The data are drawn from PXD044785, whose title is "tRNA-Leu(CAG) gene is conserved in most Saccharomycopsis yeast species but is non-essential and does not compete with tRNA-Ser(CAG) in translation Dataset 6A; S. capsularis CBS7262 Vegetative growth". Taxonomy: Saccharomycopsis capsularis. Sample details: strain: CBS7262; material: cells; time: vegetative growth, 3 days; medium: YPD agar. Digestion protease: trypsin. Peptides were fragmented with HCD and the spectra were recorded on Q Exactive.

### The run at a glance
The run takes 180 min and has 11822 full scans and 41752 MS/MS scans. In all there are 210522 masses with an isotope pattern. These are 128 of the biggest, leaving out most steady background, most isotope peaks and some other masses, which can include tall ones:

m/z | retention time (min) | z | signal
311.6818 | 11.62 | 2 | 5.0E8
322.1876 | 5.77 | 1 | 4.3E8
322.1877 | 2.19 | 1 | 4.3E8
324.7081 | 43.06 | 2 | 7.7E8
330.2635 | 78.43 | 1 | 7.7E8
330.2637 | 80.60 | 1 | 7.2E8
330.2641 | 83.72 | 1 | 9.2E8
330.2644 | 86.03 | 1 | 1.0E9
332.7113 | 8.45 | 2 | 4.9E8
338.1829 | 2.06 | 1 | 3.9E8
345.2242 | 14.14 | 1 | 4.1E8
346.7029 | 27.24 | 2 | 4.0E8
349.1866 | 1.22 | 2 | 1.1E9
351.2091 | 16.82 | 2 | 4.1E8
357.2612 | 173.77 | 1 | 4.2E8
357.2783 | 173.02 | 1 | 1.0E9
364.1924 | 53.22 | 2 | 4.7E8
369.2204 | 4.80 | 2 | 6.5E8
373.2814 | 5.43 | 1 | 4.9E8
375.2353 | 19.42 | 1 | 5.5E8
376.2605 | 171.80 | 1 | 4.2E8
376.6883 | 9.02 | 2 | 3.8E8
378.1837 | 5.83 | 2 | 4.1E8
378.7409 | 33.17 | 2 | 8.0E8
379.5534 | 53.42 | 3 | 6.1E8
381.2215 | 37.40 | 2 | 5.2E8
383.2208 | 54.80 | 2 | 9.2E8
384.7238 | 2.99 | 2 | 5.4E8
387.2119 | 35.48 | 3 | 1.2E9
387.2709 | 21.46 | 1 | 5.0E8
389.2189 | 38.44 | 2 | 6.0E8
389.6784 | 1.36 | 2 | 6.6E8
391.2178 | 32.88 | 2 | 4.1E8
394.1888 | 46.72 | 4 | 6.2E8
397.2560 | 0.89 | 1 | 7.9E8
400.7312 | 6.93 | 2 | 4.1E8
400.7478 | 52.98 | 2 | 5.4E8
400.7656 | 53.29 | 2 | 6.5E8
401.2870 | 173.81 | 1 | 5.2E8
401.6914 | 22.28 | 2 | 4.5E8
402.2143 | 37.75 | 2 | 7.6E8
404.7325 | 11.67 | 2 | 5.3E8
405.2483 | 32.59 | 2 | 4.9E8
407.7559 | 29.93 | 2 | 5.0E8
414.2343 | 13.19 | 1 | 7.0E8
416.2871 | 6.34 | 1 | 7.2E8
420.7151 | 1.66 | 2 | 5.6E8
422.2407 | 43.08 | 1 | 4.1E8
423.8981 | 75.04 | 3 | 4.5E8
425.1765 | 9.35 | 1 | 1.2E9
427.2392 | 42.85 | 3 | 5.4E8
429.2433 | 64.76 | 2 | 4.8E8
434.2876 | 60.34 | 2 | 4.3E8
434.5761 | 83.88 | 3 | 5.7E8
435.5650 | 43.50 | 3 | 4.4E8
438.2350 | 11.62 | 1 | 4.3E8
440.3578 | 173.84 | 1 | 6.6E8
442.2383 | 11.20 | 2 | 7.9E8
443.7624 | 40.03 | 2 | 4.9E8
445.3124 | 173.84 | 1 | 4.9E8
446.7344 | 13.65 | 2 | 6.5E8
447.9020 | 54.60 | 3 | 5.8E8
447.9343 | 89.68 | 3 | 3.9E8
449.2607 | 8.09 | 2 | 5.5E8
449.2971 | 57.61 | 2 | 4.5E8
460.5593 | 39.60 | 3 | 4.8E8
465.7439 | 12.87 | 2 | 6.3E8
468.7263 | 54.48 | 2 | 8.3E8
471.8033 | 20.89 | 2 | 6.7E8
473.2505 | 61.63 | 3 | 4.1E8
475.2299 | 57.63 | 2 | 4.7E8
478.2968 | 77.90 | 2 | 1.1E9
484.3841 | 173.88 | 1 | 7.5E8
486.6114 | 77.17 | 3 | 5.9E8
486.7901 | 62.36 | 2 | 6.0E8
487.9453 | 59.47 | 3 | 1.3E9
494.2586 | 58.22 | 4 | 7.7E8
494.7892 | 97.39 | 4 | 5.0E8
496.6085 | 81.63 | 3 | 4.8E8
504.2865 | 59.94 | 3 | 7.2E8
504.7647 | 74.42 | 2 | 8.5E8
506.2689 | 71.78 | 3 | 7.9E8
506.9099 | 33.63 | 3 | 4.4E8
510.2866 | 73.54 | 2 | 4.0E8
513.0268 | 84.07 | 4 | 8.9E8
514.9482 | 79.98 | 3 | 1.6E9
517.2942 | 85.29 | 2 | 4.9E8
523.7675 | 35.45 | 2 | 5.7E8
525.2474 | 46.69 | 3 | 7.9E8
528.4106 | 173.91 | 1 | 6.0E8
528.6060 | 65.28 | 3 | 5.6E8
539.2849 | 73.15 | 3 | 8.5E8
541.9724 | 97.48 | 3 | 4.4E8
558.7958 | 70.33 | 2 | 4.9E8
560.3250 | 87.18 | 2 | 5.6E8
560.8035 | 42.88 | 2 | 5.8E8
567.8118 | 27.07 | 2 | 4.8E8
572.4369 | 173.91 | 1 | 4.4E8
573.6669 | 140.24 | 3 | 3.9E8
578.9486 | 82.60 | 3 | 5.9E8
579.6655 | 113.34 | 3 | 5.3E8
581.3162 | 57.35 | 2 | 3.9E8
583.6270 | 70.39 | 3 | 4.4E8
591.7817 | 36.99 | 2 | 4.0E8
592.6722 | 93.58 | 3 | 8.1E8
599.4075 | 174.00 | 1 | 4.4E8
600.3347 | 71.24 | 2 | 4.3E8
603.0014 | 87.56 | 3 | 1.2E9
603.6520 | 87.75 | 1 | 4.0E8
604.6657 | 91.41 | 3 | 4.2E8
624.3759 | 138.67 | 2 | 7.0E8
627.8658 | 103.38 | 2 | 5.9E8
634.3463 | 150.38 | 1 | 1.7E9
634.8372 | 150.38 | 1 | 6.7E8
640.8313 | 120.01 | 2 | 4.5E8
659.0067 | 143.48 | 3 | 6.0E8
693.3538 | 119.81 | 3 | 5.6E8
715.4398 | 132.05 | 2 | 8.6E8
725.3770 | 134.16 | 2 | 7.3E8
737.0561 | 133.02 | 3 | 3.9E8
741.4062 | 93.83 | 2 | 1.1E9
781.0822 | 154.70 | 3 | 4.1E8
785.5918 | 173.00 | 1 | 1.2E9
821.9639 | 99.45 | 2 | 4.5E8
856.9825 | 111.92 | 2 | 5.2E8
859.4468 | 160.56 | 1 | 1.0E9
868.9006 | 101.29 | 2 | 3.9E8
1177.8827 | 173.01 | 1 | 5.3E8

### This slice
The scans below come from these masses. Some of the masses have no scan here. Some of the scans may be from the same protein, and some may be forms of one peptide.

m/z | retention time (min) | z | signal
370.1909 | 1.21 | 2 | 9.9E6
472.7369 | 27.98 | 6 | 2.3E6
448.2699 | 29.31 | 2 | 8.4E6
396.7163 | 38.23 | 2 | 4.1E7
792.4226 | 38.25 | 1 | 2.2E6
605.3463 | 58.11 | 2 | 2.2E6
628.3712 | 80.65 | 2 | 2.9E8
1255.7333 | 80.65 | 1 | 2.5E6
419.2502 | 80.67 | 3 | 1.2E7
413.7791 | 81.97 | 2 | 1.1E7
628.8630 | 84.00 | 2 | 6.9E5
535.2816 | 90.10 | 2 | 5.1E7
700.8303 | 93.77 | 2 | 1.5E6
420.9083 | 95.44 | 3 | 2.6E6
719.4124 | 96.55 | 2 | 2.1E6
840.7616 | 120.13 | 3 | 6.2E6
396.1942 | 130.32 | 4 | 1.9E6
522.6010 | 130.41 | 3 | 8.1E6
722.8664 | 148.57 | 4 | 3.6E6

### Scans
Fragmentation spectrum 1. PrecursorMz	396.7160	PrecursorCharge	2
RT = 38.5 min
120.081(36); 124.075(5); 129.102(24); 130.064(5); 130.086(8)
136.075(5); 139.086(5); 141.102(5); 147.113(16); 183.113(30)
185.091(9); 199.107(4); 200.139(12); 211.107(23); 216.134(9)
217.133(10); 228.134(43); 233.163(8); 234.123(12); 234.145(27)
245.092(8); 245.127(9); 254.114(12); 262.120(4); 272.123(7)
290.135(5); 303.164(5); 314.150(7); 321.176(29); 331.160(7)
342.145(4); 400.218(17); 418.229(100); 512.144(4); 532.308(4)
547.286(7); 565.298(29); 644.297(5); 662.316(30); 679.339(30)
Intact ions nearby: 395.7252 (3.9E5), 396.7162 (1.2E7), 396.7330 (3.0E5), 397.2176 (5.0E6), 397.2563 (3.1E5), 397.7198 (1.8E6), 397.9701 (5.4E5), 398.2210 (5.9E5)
Candidate: INFPSSK 0.99
From: Inosine-5'-monophosphate dehydrogenase (DASC09_019600, A0AAV5QJG9, Saccharomycopsis crataegensis)
Assignments: {"y1": 147.113, "y2": 234.145, "y3": 321.176, "y4": 418.229, "y5": 565.298, "y6": 679.339, "b2": 228.134, "y1-18": 129.102, "y1-17": 130.086, "y2-18": 216.134, "y3-18": 303.164, "y4-18": 400.218, "y5-18": 547.286, "y6-17": 662.316, "b2-17": 211.107, "a2": 200.139, "int. PS": 185.091, "int. FP-28": 217.133, "int. NF-28": 234.123, "int. FP": 245.127, "int. PSS-18": 254.114, "int. NF": 262.120, "int. PSS": 272.123, "imm. F": 120.081}

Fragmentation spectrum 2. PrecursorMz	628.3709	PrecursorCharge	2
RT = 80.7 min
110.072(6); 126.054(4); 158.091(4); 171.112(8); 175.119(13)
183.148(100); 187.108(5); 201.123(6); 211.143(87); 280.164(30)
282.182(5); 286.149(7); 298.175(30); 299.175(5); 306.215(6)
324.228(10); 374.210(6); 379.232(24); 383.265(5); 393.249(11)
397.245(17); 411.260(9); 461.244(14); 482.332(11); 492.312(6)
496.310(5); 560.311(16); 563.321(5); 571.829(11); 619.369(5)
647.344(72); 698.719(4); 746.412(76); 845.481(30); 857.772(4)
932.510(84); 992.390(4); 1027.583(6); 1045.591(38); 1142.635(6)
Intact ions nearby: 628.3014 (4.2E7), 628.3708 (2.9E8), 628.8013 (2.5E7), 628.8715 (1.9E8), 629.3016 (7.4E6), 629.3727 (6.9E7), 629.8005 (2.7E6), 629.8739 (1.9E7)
Candidate: LPISVVSVSAQR 0.99
From: Ribosomal 40S subunit protein S17B (DASC09_033100, A0AAV5QN69, Saccharomycopsis crataegensis)
Assignments: {"y1": 175.119, "y3": 374.210, "y4": 461.244, "y5": 560.311, "y6": 647.344, "y7": 746.412, "y8": 845.481, "y9": 932.510, "y10": 1045.591, "y11": 1142.635, "y11^2": 571.829, "b2": 211.143, "b3": 324.228, "b4": 411.260, "y1-17": 158.091, "y2-17": 286.149, "y10-18": 1027.583, "y11-17^2": 563.321, "b3-18": 306.215, "b4-18": 393.249, "b5-18": 492.312, "a2": 183.148, "a4": 383.265, "prec-18^2": 619.369, "int. SV": 187.108, "int. IS": 201.123, "int. PIS-18": 280.164, "int. PIS": 298.175, "int. PISV": 397.245, "int. PISVV": 496.310}

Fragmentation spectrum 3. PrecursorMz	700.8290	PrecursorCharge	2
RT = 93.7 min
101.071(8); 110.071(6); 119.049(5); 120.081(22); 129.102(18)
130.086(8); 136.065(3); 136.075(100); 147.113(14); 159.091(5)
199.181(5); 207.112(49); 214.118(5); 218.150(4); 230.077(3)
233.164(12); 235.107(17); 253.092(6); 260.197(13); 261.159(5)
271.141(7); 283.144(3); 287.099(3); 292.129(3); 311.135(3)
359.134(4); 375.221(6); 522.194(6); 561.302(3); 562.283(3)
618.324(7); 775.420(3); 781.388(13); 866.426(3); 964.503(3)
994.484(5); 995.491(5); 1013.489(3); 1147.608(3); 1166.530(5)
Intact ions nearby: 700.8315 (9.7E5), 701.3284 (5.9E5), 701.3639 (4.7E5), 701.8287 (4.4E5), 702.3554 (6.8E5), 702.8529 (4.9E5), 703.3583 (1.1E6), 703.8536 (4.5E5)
Candidate: YAGN(+0.98)GGVYGWDLK 0.90
From: Dolichol-phosphate mannosyltransferase subunit 1 (DASC09_040440, A0AAV5QQM7, Saccharomycopsis crataegensis)
Assignments: {"y1": 147.113, "y2": 260.197, "y3": 375.221, "y4": 561.302, "y5": 618.324, "y6": 781.388, "b2": 235.107, "b3": 292.129, "y1-18": 129.102, "y1-17": 130.086, "a2": 207.112, "int. GGV": 214.118, "int. GN(+0.98)G": 230.077, "int. GN(+0.98)GG": 287.099, "int. GWD": 359.134, "int. YGWD": 522.194, "imm. Y": 136.075, "imm. W": 159.091}

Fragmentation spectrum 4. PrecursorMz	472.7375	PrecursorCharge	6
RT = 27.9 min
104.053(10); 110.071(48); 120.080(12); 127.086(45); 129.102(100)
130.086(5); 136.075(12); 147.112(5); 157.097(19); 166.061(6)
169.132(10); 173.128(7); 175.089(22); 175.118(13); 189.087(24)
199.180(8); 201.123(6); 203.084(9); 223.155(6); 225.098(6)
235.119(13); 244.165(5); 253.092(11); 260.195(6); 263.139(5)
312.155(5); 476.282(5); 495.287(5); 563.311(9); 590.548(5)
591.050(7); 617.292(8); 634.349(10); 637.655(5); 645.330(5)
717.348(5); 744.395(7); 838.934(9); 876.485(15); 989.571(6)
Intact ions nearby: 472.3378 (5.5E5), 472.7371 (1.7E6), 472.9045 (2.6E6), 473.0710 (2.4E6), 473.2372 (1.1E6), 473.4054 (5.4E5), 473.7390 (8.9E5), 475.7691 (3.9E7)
Candidate: GVAMNPVDHPHGGGNHQHIGK(+57.02)ASTISR 0.40
From: Ribosomal 60S subunit protein L2B (DASC09_063810, A0AAV5QVW7, Saccharomycopsis crataegensis), if the peptide is right
Assignments: {"y1": 175.118, "y4": 476.282, "y5": 563.311, "y6": 634.349, "y8": 876.485, "y9": 989.571, "y9^2": 495.287, "y16^2": 838.934, "y18^3": 637.655, "b2": 157.097, "y13-18^2": 744.395, "a2": 129.102, "int. IS-28": 173.128, "int. AM-28": 175.089, "int. ST": 189.087, "int. IS": 201.123, "int. AM": 203.084, "int. DH-28": 225.098, "int. HP": 235.119, "int. DH": 253.092, "int. PVD": 312.155, "imm. M": 104.053, "imm. H": 110.071}

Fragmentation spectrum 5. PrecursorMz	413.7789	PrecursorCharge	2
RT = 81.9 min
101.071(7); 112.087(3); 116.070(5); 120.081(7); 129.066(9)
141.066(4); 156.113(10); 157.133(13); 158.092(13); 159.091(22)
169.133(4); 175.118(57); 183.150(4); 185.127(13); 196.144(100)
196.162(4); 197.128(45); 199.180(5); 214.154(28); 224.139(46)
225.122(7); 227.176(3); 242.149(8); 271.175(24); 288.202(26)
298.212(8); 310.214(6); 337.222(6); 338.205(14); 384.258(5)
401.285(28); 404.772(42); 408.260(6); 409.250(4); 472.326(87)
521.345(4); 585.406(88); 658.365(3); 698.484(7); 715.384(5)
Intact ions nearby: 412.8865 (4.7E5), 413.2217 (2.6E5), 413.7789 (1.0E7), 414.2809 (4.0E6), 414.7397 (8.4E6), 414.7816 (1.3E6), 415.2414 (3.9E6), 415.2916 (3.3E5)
Candidate: QLIAILR 0.99
From: Monothiol glutaredoxin (DASC09_064200, A0AAV5QX73, Saccharomycopsis crataegensis)
Assignments: {"y1": 175.118, "y2": 288.202, "y3": 401.285, "y4": 472.326, "y5": 585.406, "y6": 698.484, "b2": 242.149, "y1-17": 158.092, "y2-17": 271.175, "y3-17": 384.258, "b2-18": 224.139, "b2-17": 225.122, "b3-18": 337.222, "b3-17": 338.205, "b4-18": 408.260, "b5-18": 521.345, "a1": 101.071, "a2": 214.154, "prec-18^2": 404.772, "int. IA-28": 157.133, "int. IA": 185.127, "int. LI-28": 199.180, "int. LI": 227.176, "int. LIA": 298.212, "imm. R-17": 112.087}

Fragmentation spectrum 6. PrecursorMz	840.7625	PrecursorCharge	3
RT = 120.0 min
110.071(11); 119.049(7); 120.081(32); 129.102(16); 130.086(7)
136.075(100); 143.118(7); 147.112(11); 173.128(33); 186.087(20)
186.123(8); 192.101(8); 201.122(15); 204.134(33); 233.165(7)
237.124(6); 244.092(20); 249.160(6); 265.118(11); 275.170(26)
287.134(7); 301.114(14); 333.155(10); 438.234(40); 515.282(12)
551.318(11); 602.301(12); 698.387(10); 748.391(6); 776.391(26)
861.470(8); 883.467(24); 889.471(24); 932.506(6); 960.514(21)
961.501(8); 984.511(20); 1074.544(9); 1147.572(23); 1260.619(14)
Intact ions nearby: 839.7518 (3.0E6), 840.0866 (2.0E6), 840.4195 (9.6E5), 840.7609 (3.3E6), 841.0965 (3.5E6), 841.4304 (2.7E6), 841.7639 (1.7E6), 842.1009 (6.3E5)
Candidate: LREETFIANEGIYTGQFIYAGK 0.99
From: Ribosomal 60S subunit protein L2B (DASC09_063810, A0AAV5QVW7, Saccharomycopsis crataegensis)
Assignments: {"y1": 147.112, "y2": 204.134, "y3": 275.170, "y4": 438.234, "y5": 551.318, "y6": 698.387, "y8": 883.467, "y9": 984.511, "y10": 1147.572, "b6": 776.391, "b7": 889.471, "b8": 960.514, "b9": 1074.544, "b10^2": 602.301, "b11": 1260.619, "y1-18": 129.102, "y1-17": 130.086, "y2-18": 186.123, "int. AN": 186.087, "int. YT-28": 237.124, "int. NE": 244.092, "int. YT": 265.118, "int. TGQ": 287.134, "int. NEG": 301.114, "int. GQF": 333.155, "imm. F": 120.081, "imm. Y": 136.075}

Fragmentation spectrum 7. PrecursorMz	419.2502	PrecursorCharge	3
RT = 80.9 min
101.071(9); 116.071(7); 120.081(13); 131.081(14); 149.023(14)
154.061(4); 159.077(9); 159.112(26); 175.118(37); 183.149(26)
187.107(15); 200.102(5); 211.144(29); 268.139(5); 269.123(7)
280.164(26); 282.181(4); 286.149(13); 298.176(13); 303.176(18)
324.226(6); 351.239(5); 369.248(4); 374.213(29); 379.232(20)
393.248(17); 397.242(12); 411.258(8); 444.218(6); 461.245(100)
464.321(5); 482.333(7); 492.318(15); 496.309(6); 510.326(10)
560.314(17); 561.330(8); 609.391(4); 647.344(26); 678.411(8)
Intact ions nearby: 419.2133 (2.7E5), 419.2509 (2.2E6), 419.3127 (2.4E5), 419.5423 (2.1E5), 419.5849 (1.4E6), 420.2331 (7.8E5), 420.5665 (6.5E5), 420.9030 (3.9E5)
The same neutral mass as scan 2, in a different charge state and at about the same time. Shared peaks include scan 2's b2, b3, b4, y1, y3, y4, y5 and y6.
Candidate: LPISVVSVSAQR 0.99
From: Ribosomal 40S subunit protein S17B (DASC09_033100, A0AAV5QN69, Saccharomycopsis crataegensis)
Assignments: {"y1": 175.118, "y2": 303.176, "y3": 374.213, "y4": 461.245, "y5": 560.314, "y6": 647.344, "b2": 211.144, "b3": 324.226, "b4": 411.258, "b5": 510.326, "b6": 609.391, "y2-17": 286.149, "y4-17": 444.218, "b4-18": 393.248, "b5-18": 492.318, "b7-18": 678.411, "a2": 183.149, "a5": 482.333, "int. SA-28": 131.081, "int. SA": 159.077, "int. SV-28": 159.112, "int. SV": 187.107, "int. AQ": 200.102, "int. PIS-18": 280.164, "int. PIS": 298.176, "int. PISV": 397.242, "int. PISVV": 496.309, "imm. Q": 101.071}

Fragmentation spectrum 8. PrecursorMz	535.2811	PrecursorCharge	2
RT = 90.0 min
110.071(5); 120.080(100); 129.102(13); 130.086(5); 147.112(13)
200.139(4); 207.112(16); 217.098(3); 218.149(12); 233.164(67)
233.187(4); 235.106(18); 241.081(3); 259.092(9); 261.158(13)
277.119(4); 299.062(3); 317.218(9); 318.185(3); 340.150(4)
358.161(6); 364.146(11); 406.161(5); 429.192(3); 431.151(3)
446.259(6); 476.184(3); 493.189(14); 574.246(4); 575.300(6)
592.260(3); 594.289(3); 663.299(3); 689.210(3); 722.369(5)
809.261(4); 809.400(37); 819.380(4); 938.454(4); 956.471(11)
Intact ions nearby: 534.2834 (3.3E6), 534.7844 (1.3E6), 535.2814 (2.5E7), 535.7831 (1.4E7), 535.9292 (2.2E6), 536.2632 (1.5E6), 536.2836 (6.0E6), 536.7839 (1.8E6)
Candidate: IFSFEEVAK 0.99
From: Cyb5 protein (DASC09_026650, A0AAV5QLD2, Saccharomycopsis crataegensis)
Assignments: {"y1": 147.112, "y2": 218.149, "y3": 317.218, "y4": 446.259, "y5": 575.300, "y6": 722.369, "y7": 809.400, "y8": 956.471, "b2": 261.158, "y1-18": 129.102, "y1-17": 130.086, "y2-18": 200.139, "y8-18": 938.454, "a2": 233.164, "int. FS-28": 207.112, "int. FS-18": 217.098, "int. FS": 235.106, "int. EE-18": 241.081, "int. EE": 259.092, "int. FE": 277.119, "int. EEV-18": 340.150, "int. EEV": 358.161, "int. SFE": 364.146, "int. FEE": 406.161, "int. SFEE": 493.189, "imm. F": 120.080}

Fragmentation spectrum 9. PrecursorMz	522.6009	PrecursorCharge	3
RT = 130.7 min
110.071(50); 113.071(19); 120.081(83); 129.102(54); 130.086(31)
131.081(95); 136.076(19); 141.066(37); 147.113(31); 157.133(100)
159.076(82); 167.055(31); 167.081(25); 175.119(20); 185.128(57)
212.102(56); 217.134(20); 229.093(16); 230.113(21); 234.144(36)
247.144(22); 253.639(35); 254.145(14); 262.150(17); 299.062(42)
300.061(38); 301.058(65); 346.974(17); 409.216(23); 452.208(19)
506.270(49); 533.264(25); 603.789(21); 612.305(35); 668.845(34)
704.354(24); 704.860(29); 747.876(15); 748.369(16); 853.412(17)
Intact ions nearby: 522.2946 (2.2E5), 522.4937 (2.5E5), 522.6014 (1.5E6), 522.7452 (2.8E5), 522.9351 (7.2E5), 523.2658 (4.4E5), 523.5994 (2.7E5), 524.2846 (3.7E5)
Candidate: ASALADALNAINNASK and a sodium ion in place of a proton (+21.982 Da), position not fixed by the fragments 0.40
From: Ribosomal 40S subunit protein S22A (DASC09_018380, A0AAV5QK37, Saccharomycopsis crataegensis), if the peptide is right
Assignments: {"y1": 147.113, "y2": 234.144, "y5": 533.264, "y12^2": 612.305, "y13^2": 668.845, "y14^2": 704.354, "y15^2": 747.876, "b2": 159.076, "b3": 230.113, "y1-18": 129.102, "y1-17": 130.086, "y12-17^2": 603.789, "b2-18": 141.066, "b3-18": 212.102, "a2": 131.081, "y14^2 iso1": 704.860}

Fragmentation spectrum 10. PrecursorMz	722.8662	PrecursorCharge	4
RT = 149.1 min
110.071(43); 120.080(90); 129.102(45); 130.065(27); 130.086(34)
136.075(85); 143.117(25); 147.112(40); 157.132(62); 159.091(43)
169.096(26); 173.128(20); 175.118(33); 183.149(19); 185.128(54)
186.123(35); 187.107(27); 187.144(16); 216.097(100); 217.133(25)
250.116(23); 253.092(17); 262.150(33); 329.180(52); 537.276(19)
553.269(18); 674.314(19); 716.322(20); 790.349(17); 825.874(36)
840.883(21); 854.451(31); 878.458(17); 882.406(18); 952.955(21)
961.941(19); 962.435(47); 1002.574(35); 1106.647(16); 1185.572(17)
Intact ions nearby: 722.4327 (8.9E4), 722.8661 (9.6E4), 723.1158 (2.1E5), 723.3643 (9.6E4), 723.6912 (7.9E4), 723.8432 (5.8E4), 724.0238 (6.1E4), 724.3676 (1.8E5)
Candidate: unknown

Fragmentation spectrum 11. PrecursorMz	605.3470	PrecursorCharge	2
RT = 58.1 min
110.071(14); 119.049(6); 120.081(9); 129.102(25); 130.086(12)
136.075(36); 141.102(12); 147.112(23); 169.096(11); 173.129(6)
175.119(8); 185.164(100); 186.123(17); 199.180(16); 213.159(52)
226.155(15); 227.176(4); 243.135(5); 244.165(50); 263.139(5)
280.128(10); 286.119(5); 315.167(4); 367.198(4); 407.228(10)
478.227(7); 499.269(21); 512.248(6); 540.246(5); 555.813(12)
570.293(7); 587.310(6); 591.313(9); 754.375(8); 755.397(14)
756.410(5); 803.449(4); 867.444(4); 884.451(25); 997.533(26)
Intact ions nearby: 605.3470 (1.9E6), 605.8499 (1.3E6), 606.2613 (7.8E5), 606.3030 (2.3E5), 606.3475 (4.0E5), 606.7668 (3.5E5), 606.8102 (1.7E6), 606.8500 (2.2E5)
Candidate: VLIEK(+57.02)YYPK 0.75
From: Ribosomal 40S subunit protein S17B (DASC09_033100, A0AAV5QN69, Saccharomycopsis crataegensis), if the peptide is right
Assignments: {"y1": 147.112, "y2": 244.165, "y3": 407.228, "y4": 570.293, "y5": 755.397, "y6": 884.451, "y7": 997.533, "y7^2": 499.269, "y8^2": 555.813, "b2": 213.159, "y1-18": 129.102, "y1-17": 130.086, "y2-18": 226.155, "a2": 185.164, "int. LI-28": 199.180, "int. LI": 227.176, "int. IE": 243.135, "int. EK(+57.02)": 315.167, "int. EK(+57.02)Y": 478.227, "int. K(+57.02)YY": 512.248, "int. IEK(+57.02)Y": 591.313, "imm. Y": 136.075}

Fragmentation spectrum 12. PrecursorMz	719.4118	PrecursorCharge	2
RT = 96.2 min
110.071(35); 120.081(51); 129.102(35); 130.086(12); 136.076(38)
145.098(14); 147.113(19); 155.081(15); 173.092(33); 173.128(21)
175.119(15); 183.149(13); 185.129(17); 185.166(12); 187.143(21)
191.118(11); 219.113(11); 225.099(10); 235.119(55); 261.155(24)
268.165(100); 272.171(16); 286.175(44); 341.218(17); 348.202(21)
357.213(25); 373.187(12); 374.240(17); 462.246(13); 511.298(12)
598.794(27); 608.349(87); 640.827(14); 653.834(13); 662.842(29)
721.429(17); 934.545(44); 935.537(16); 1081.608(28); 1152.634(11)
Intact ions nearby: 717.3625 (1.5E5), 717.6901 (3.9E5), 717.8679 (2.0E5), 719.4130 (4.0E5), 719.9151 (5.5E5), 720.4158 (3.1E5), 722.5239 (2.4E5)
Candidate: ATIAFGGVLPHINK 0.99
From: Histone H2A (DASC09_001160, A0AAV5QDZ8, Saccharomycopsis crataegensis)
Assignments: {"y1": 147.113, "y2": 261.155, "y3": 374.240, "y4": 511.298, "y5": 608.349, "y6": 721.429, "y9": 934.545, "y10": 1081.608, "y11": 1152.634, "b2": 173.092, "b3": 286.175, "b4": 357.213, "y1-18": 129.102, "y1-17": 130.086, "b2-18": 155.081, "b3-18": 268.165, "a2": 145.098, "int. IA": 185.129, "int. AF-28": 191.118, "int. AF": 219.113, "int. PH": 235.119, "int. LPH": 348.202, "int. PHIN": 462.246, "imm. H": 110.071, "imm. F": 120.081}

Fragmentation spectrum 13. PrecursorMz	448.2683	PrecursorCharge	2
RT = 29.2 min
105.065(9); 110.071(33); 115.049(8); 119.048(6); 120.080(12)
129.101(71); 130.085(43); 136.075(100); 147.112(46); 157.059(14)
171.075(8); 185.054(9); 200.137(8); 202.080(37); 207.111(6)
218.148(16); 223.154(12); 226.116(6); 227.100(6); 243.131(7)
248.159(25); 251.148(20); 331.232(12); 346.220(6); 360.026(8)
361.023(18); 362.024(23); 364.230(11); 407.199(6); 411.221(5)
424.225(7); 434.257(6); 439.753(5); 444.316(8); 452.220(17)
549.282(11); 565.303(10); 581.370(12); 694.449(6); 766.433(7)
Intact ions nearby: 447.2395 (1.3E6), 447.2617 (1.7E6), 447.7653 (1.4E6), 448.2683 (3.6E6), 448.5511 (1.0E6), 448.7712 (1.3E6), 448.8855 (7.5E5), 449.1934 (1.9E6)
Candidate: SNLHILAK 0.90
From: DNA-directed DNA polymerase (DASC09_014030, A0AAV5QIV3, Saccharomycopsis crataegensis)
Assignments: {"y1": 147.112, "y2": 218.148, "y3": 331.232, "y4": 444.316, "y5": 581.370, "y6": 694.449, "b2": 202.080, "b4": 452.220, "b5": 565.303, "y1-18": 129.101, "y1-17": 130.085, "y2-18": 200.137, "b2-17": 185.054, "a4": 424.225, "prec-17^2": 439.753, "int. LHI": 364.230, "imm. H": 110.071}

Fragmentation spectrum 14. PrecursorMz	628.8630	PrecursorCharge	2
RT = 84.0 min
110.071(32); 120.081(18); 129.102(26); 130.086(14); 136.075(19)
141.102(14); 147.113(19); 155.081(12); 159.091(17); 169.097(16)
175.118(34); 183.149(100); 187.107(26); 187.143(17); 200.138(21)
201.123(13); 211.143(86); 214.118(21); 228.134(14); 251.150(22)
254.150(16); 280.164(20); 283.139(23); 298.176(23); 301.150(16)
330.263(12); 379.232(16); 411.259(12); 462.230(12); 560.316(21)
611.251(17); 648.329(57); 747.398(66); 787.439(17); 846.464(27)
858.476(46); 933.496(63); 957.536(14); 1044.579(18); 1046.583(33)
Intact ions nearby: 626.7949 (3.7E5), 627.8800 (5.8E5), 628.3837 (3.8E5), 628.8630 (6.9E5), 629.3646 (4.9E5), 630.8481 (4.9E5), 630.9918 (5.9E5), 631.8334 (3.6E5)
Relative to scan 7, this peptide measures about 0.98 Da heavier. The peaks in common include that scan's b2, b4 and y1. Moved by the same mass: that scan's y4 to 462.230, y6 to 648.329.
Candidate: LPISVVSVSAQ(+0.98)R 0.95
From: Ribosomal 40S subunit protein S17B (DASC09_033100, A0AAV5QN69, Saccharomycopsis crataegensis)
Assignments: {"y1": 175.118, "y4": 462.230, "y6": 648.329, "y7": 747.398, "y8": 846.464, "y9": 933.496, "y10": 1046.583, "b2": 211.143, "b4": 411.259, "a2": 183.149, "int. SV-18": 169.097, "int. SV": 187.107, "int. IS": 201.123, "int. PIS-18": 280.164, "int. PIS": 298.176}

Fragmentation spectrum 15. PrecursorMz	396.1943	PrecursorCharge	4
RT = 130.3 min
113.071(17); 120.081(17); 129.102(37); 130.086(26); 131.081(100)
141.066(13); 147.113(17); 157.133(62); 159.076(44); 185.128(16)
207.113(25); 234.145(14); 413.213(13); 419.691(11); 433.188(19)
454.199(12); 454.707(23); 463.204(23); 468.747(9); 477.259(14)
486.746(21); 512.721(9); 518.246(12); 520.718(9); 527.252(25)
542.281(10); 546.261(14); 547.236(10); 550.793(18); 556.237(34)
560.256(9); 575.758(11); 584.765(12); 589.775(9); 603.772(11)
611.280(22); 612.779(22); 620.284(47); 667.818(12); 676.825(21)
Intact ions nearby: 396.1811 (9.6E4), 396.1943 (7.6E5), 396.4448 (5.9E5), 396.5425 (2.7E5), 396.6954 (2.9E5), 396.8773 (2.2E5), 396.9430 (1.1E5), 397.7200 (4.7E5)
Candidate: ASALADALNAINNASK with a calcium ion in place of two protons (+37.947 Da); the site is not settled 0.40
From: Ribosomal 40S subunit protein S22A (DASC09_018380, A0AAV5QK37, Saccharomycopsis crataegensis), if the peptide is right
Assignments: {"y1": 147.113, "y2": 234.145, "y11^2": 584.765, "y12^2": 620.284, "y13^2": 676.825, "b2": 159.076, "y1-18": 129.102, "y1-17": 130.086, "y11-18^2": 575.758, "y12-18^2": 611.280, "y13-18^2": 667.818, "b2-18": 141.066, "a2": 131.081, "int. NAIN": 413.213}

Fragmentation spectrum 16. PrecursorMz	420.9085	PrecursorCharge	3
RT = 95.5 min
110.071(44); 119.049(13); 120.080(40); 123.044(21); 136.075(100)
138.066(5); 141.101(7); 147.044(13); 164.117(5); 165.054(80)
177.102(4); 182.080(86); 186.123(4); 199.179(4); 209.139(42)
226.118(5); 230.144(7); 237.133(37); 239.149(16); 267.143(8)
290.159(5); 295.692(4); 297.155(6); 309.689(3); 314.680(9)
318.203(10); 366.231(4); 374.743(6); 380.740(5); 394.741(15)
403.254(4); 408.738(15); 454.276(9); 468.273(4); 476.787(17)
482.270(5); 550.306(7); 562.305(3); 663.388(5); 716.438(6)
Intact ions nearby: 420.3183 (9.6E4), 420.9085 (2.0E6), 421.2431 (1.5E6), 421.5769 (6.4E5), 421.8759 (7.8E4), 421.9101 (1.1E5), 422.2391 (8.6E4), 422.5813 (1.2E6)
Candidate: HVAGK(+57.02)ILGFVY 0.40
From: Ribosomal 40S subunit protein S22A (DASC09_018380, A0AAV5QK37, Saccharomycopsis crataegensis), if the peptide is right
Assignments: {"y1": 182.080, "b2": 237.133, "b5": 550.306, "b6": 663.388, "b3-18": 290.159, "b5-17^2": 267.143, "b8-17^2": 408.738, "b9-17^2": 482.270, "a2": 209.139, "imm. H": 110.071, "imm. F": 120.080, "imm. Y": 136.075}

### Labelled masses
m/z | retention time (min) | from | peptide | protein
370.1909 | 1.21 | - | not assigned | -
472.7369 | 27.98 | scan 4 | GVAMNPVDHPHGGGNHQHIGK(+57.02)ASTISR (only a guess) | Ribosomal 60S subunit protein L2B (A0AAV5QVW7), if the peptide is right
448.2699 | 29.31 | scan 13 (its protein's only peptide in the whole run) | SNLHILAK | DNA-directed DNA polymerase (A0AAV5QIV3) (rests on one peptide)
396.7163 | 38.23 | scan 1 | INFPSSK | Inosine-5'-monophosphate dehydrogenase (A0AAV5QJG9)
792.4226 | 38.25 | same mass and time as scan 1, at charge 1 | INFPSSK | Inosine-5'-monophosphate dehydrogenase (A0AAV5QJG9)
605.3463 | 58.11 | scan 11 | VLIEK(+57.02)YYPK (uncertain) | Ribosomal 40S subunit protein S17B (A0AAV5QN69), if the peptide is right
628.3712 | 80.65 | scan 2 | LPISVVSVSAQR | Ribosomal 40S subunit protein S17B (A0AAV5QN69)
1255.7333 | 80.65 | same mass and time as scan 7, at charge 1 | LPISVVSVSAQR | Ribosomal 40S subunit protein S17B (A0AAV5QN69)
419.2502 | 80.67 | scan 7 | LPISVVSVSAQR | Ribosomal 40S subunit protein S17B (A0AAV5QN69)
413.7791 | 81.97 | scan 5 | QLIAILR | Monothiol glutaredoxin (A0AAV5QX73)
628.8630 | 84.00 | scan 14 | LPISVVSVSAQ(+0.98)R | Ribosomal 40S subunit protein S17B (A0AAV5QN69)
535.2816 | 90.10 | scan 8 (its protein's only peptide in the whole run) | IFSFEEVAK | Cyb5 protein (A0AAV5QLD2) (rests on one peptide)
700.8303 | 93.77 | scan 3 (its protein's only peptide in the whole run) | YAGN(+0.98)GGVYGWDLK | Dolichol-phosphate mannosyltransferase subunit 1 (A0AAV5QQM7) (rests on one peptide)
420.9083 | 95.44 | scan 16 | HVAGK(+57.02)ILGFVY (only a guess) | Ribosomal 40S subunit protein S22A (A0AAV5QK37), if the peptide is right
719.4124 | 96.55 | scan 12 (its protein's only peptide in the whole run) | ATIAFGGVLPHINK | Histone H2A (A0AAV5QDZ8) (rests on one peptide)
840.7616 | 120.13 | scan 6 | LREETFIANEGIYTGQFIYAGK | Ribosomal 60S subunit protein L2B (A0AAV5QVW7)
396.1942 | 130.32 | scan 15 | ASALADALNAINNASK plus a calcium ion in place of two protons (+37.947 Da), site not determined (only a guess) | Ribosomal 40S subunit protein S22A (A0AAV5QK37), if the peptide is right
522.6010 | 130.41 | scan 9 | ASALADALNAINNASK with a sodium ion in place of a proton (+21.982 Da); the site is not settled (only a guess) | Ribosomal 40S subunit protein S22A (A0AAV5QK37), if the peptide is right
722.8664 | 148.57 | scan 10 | not assigned | -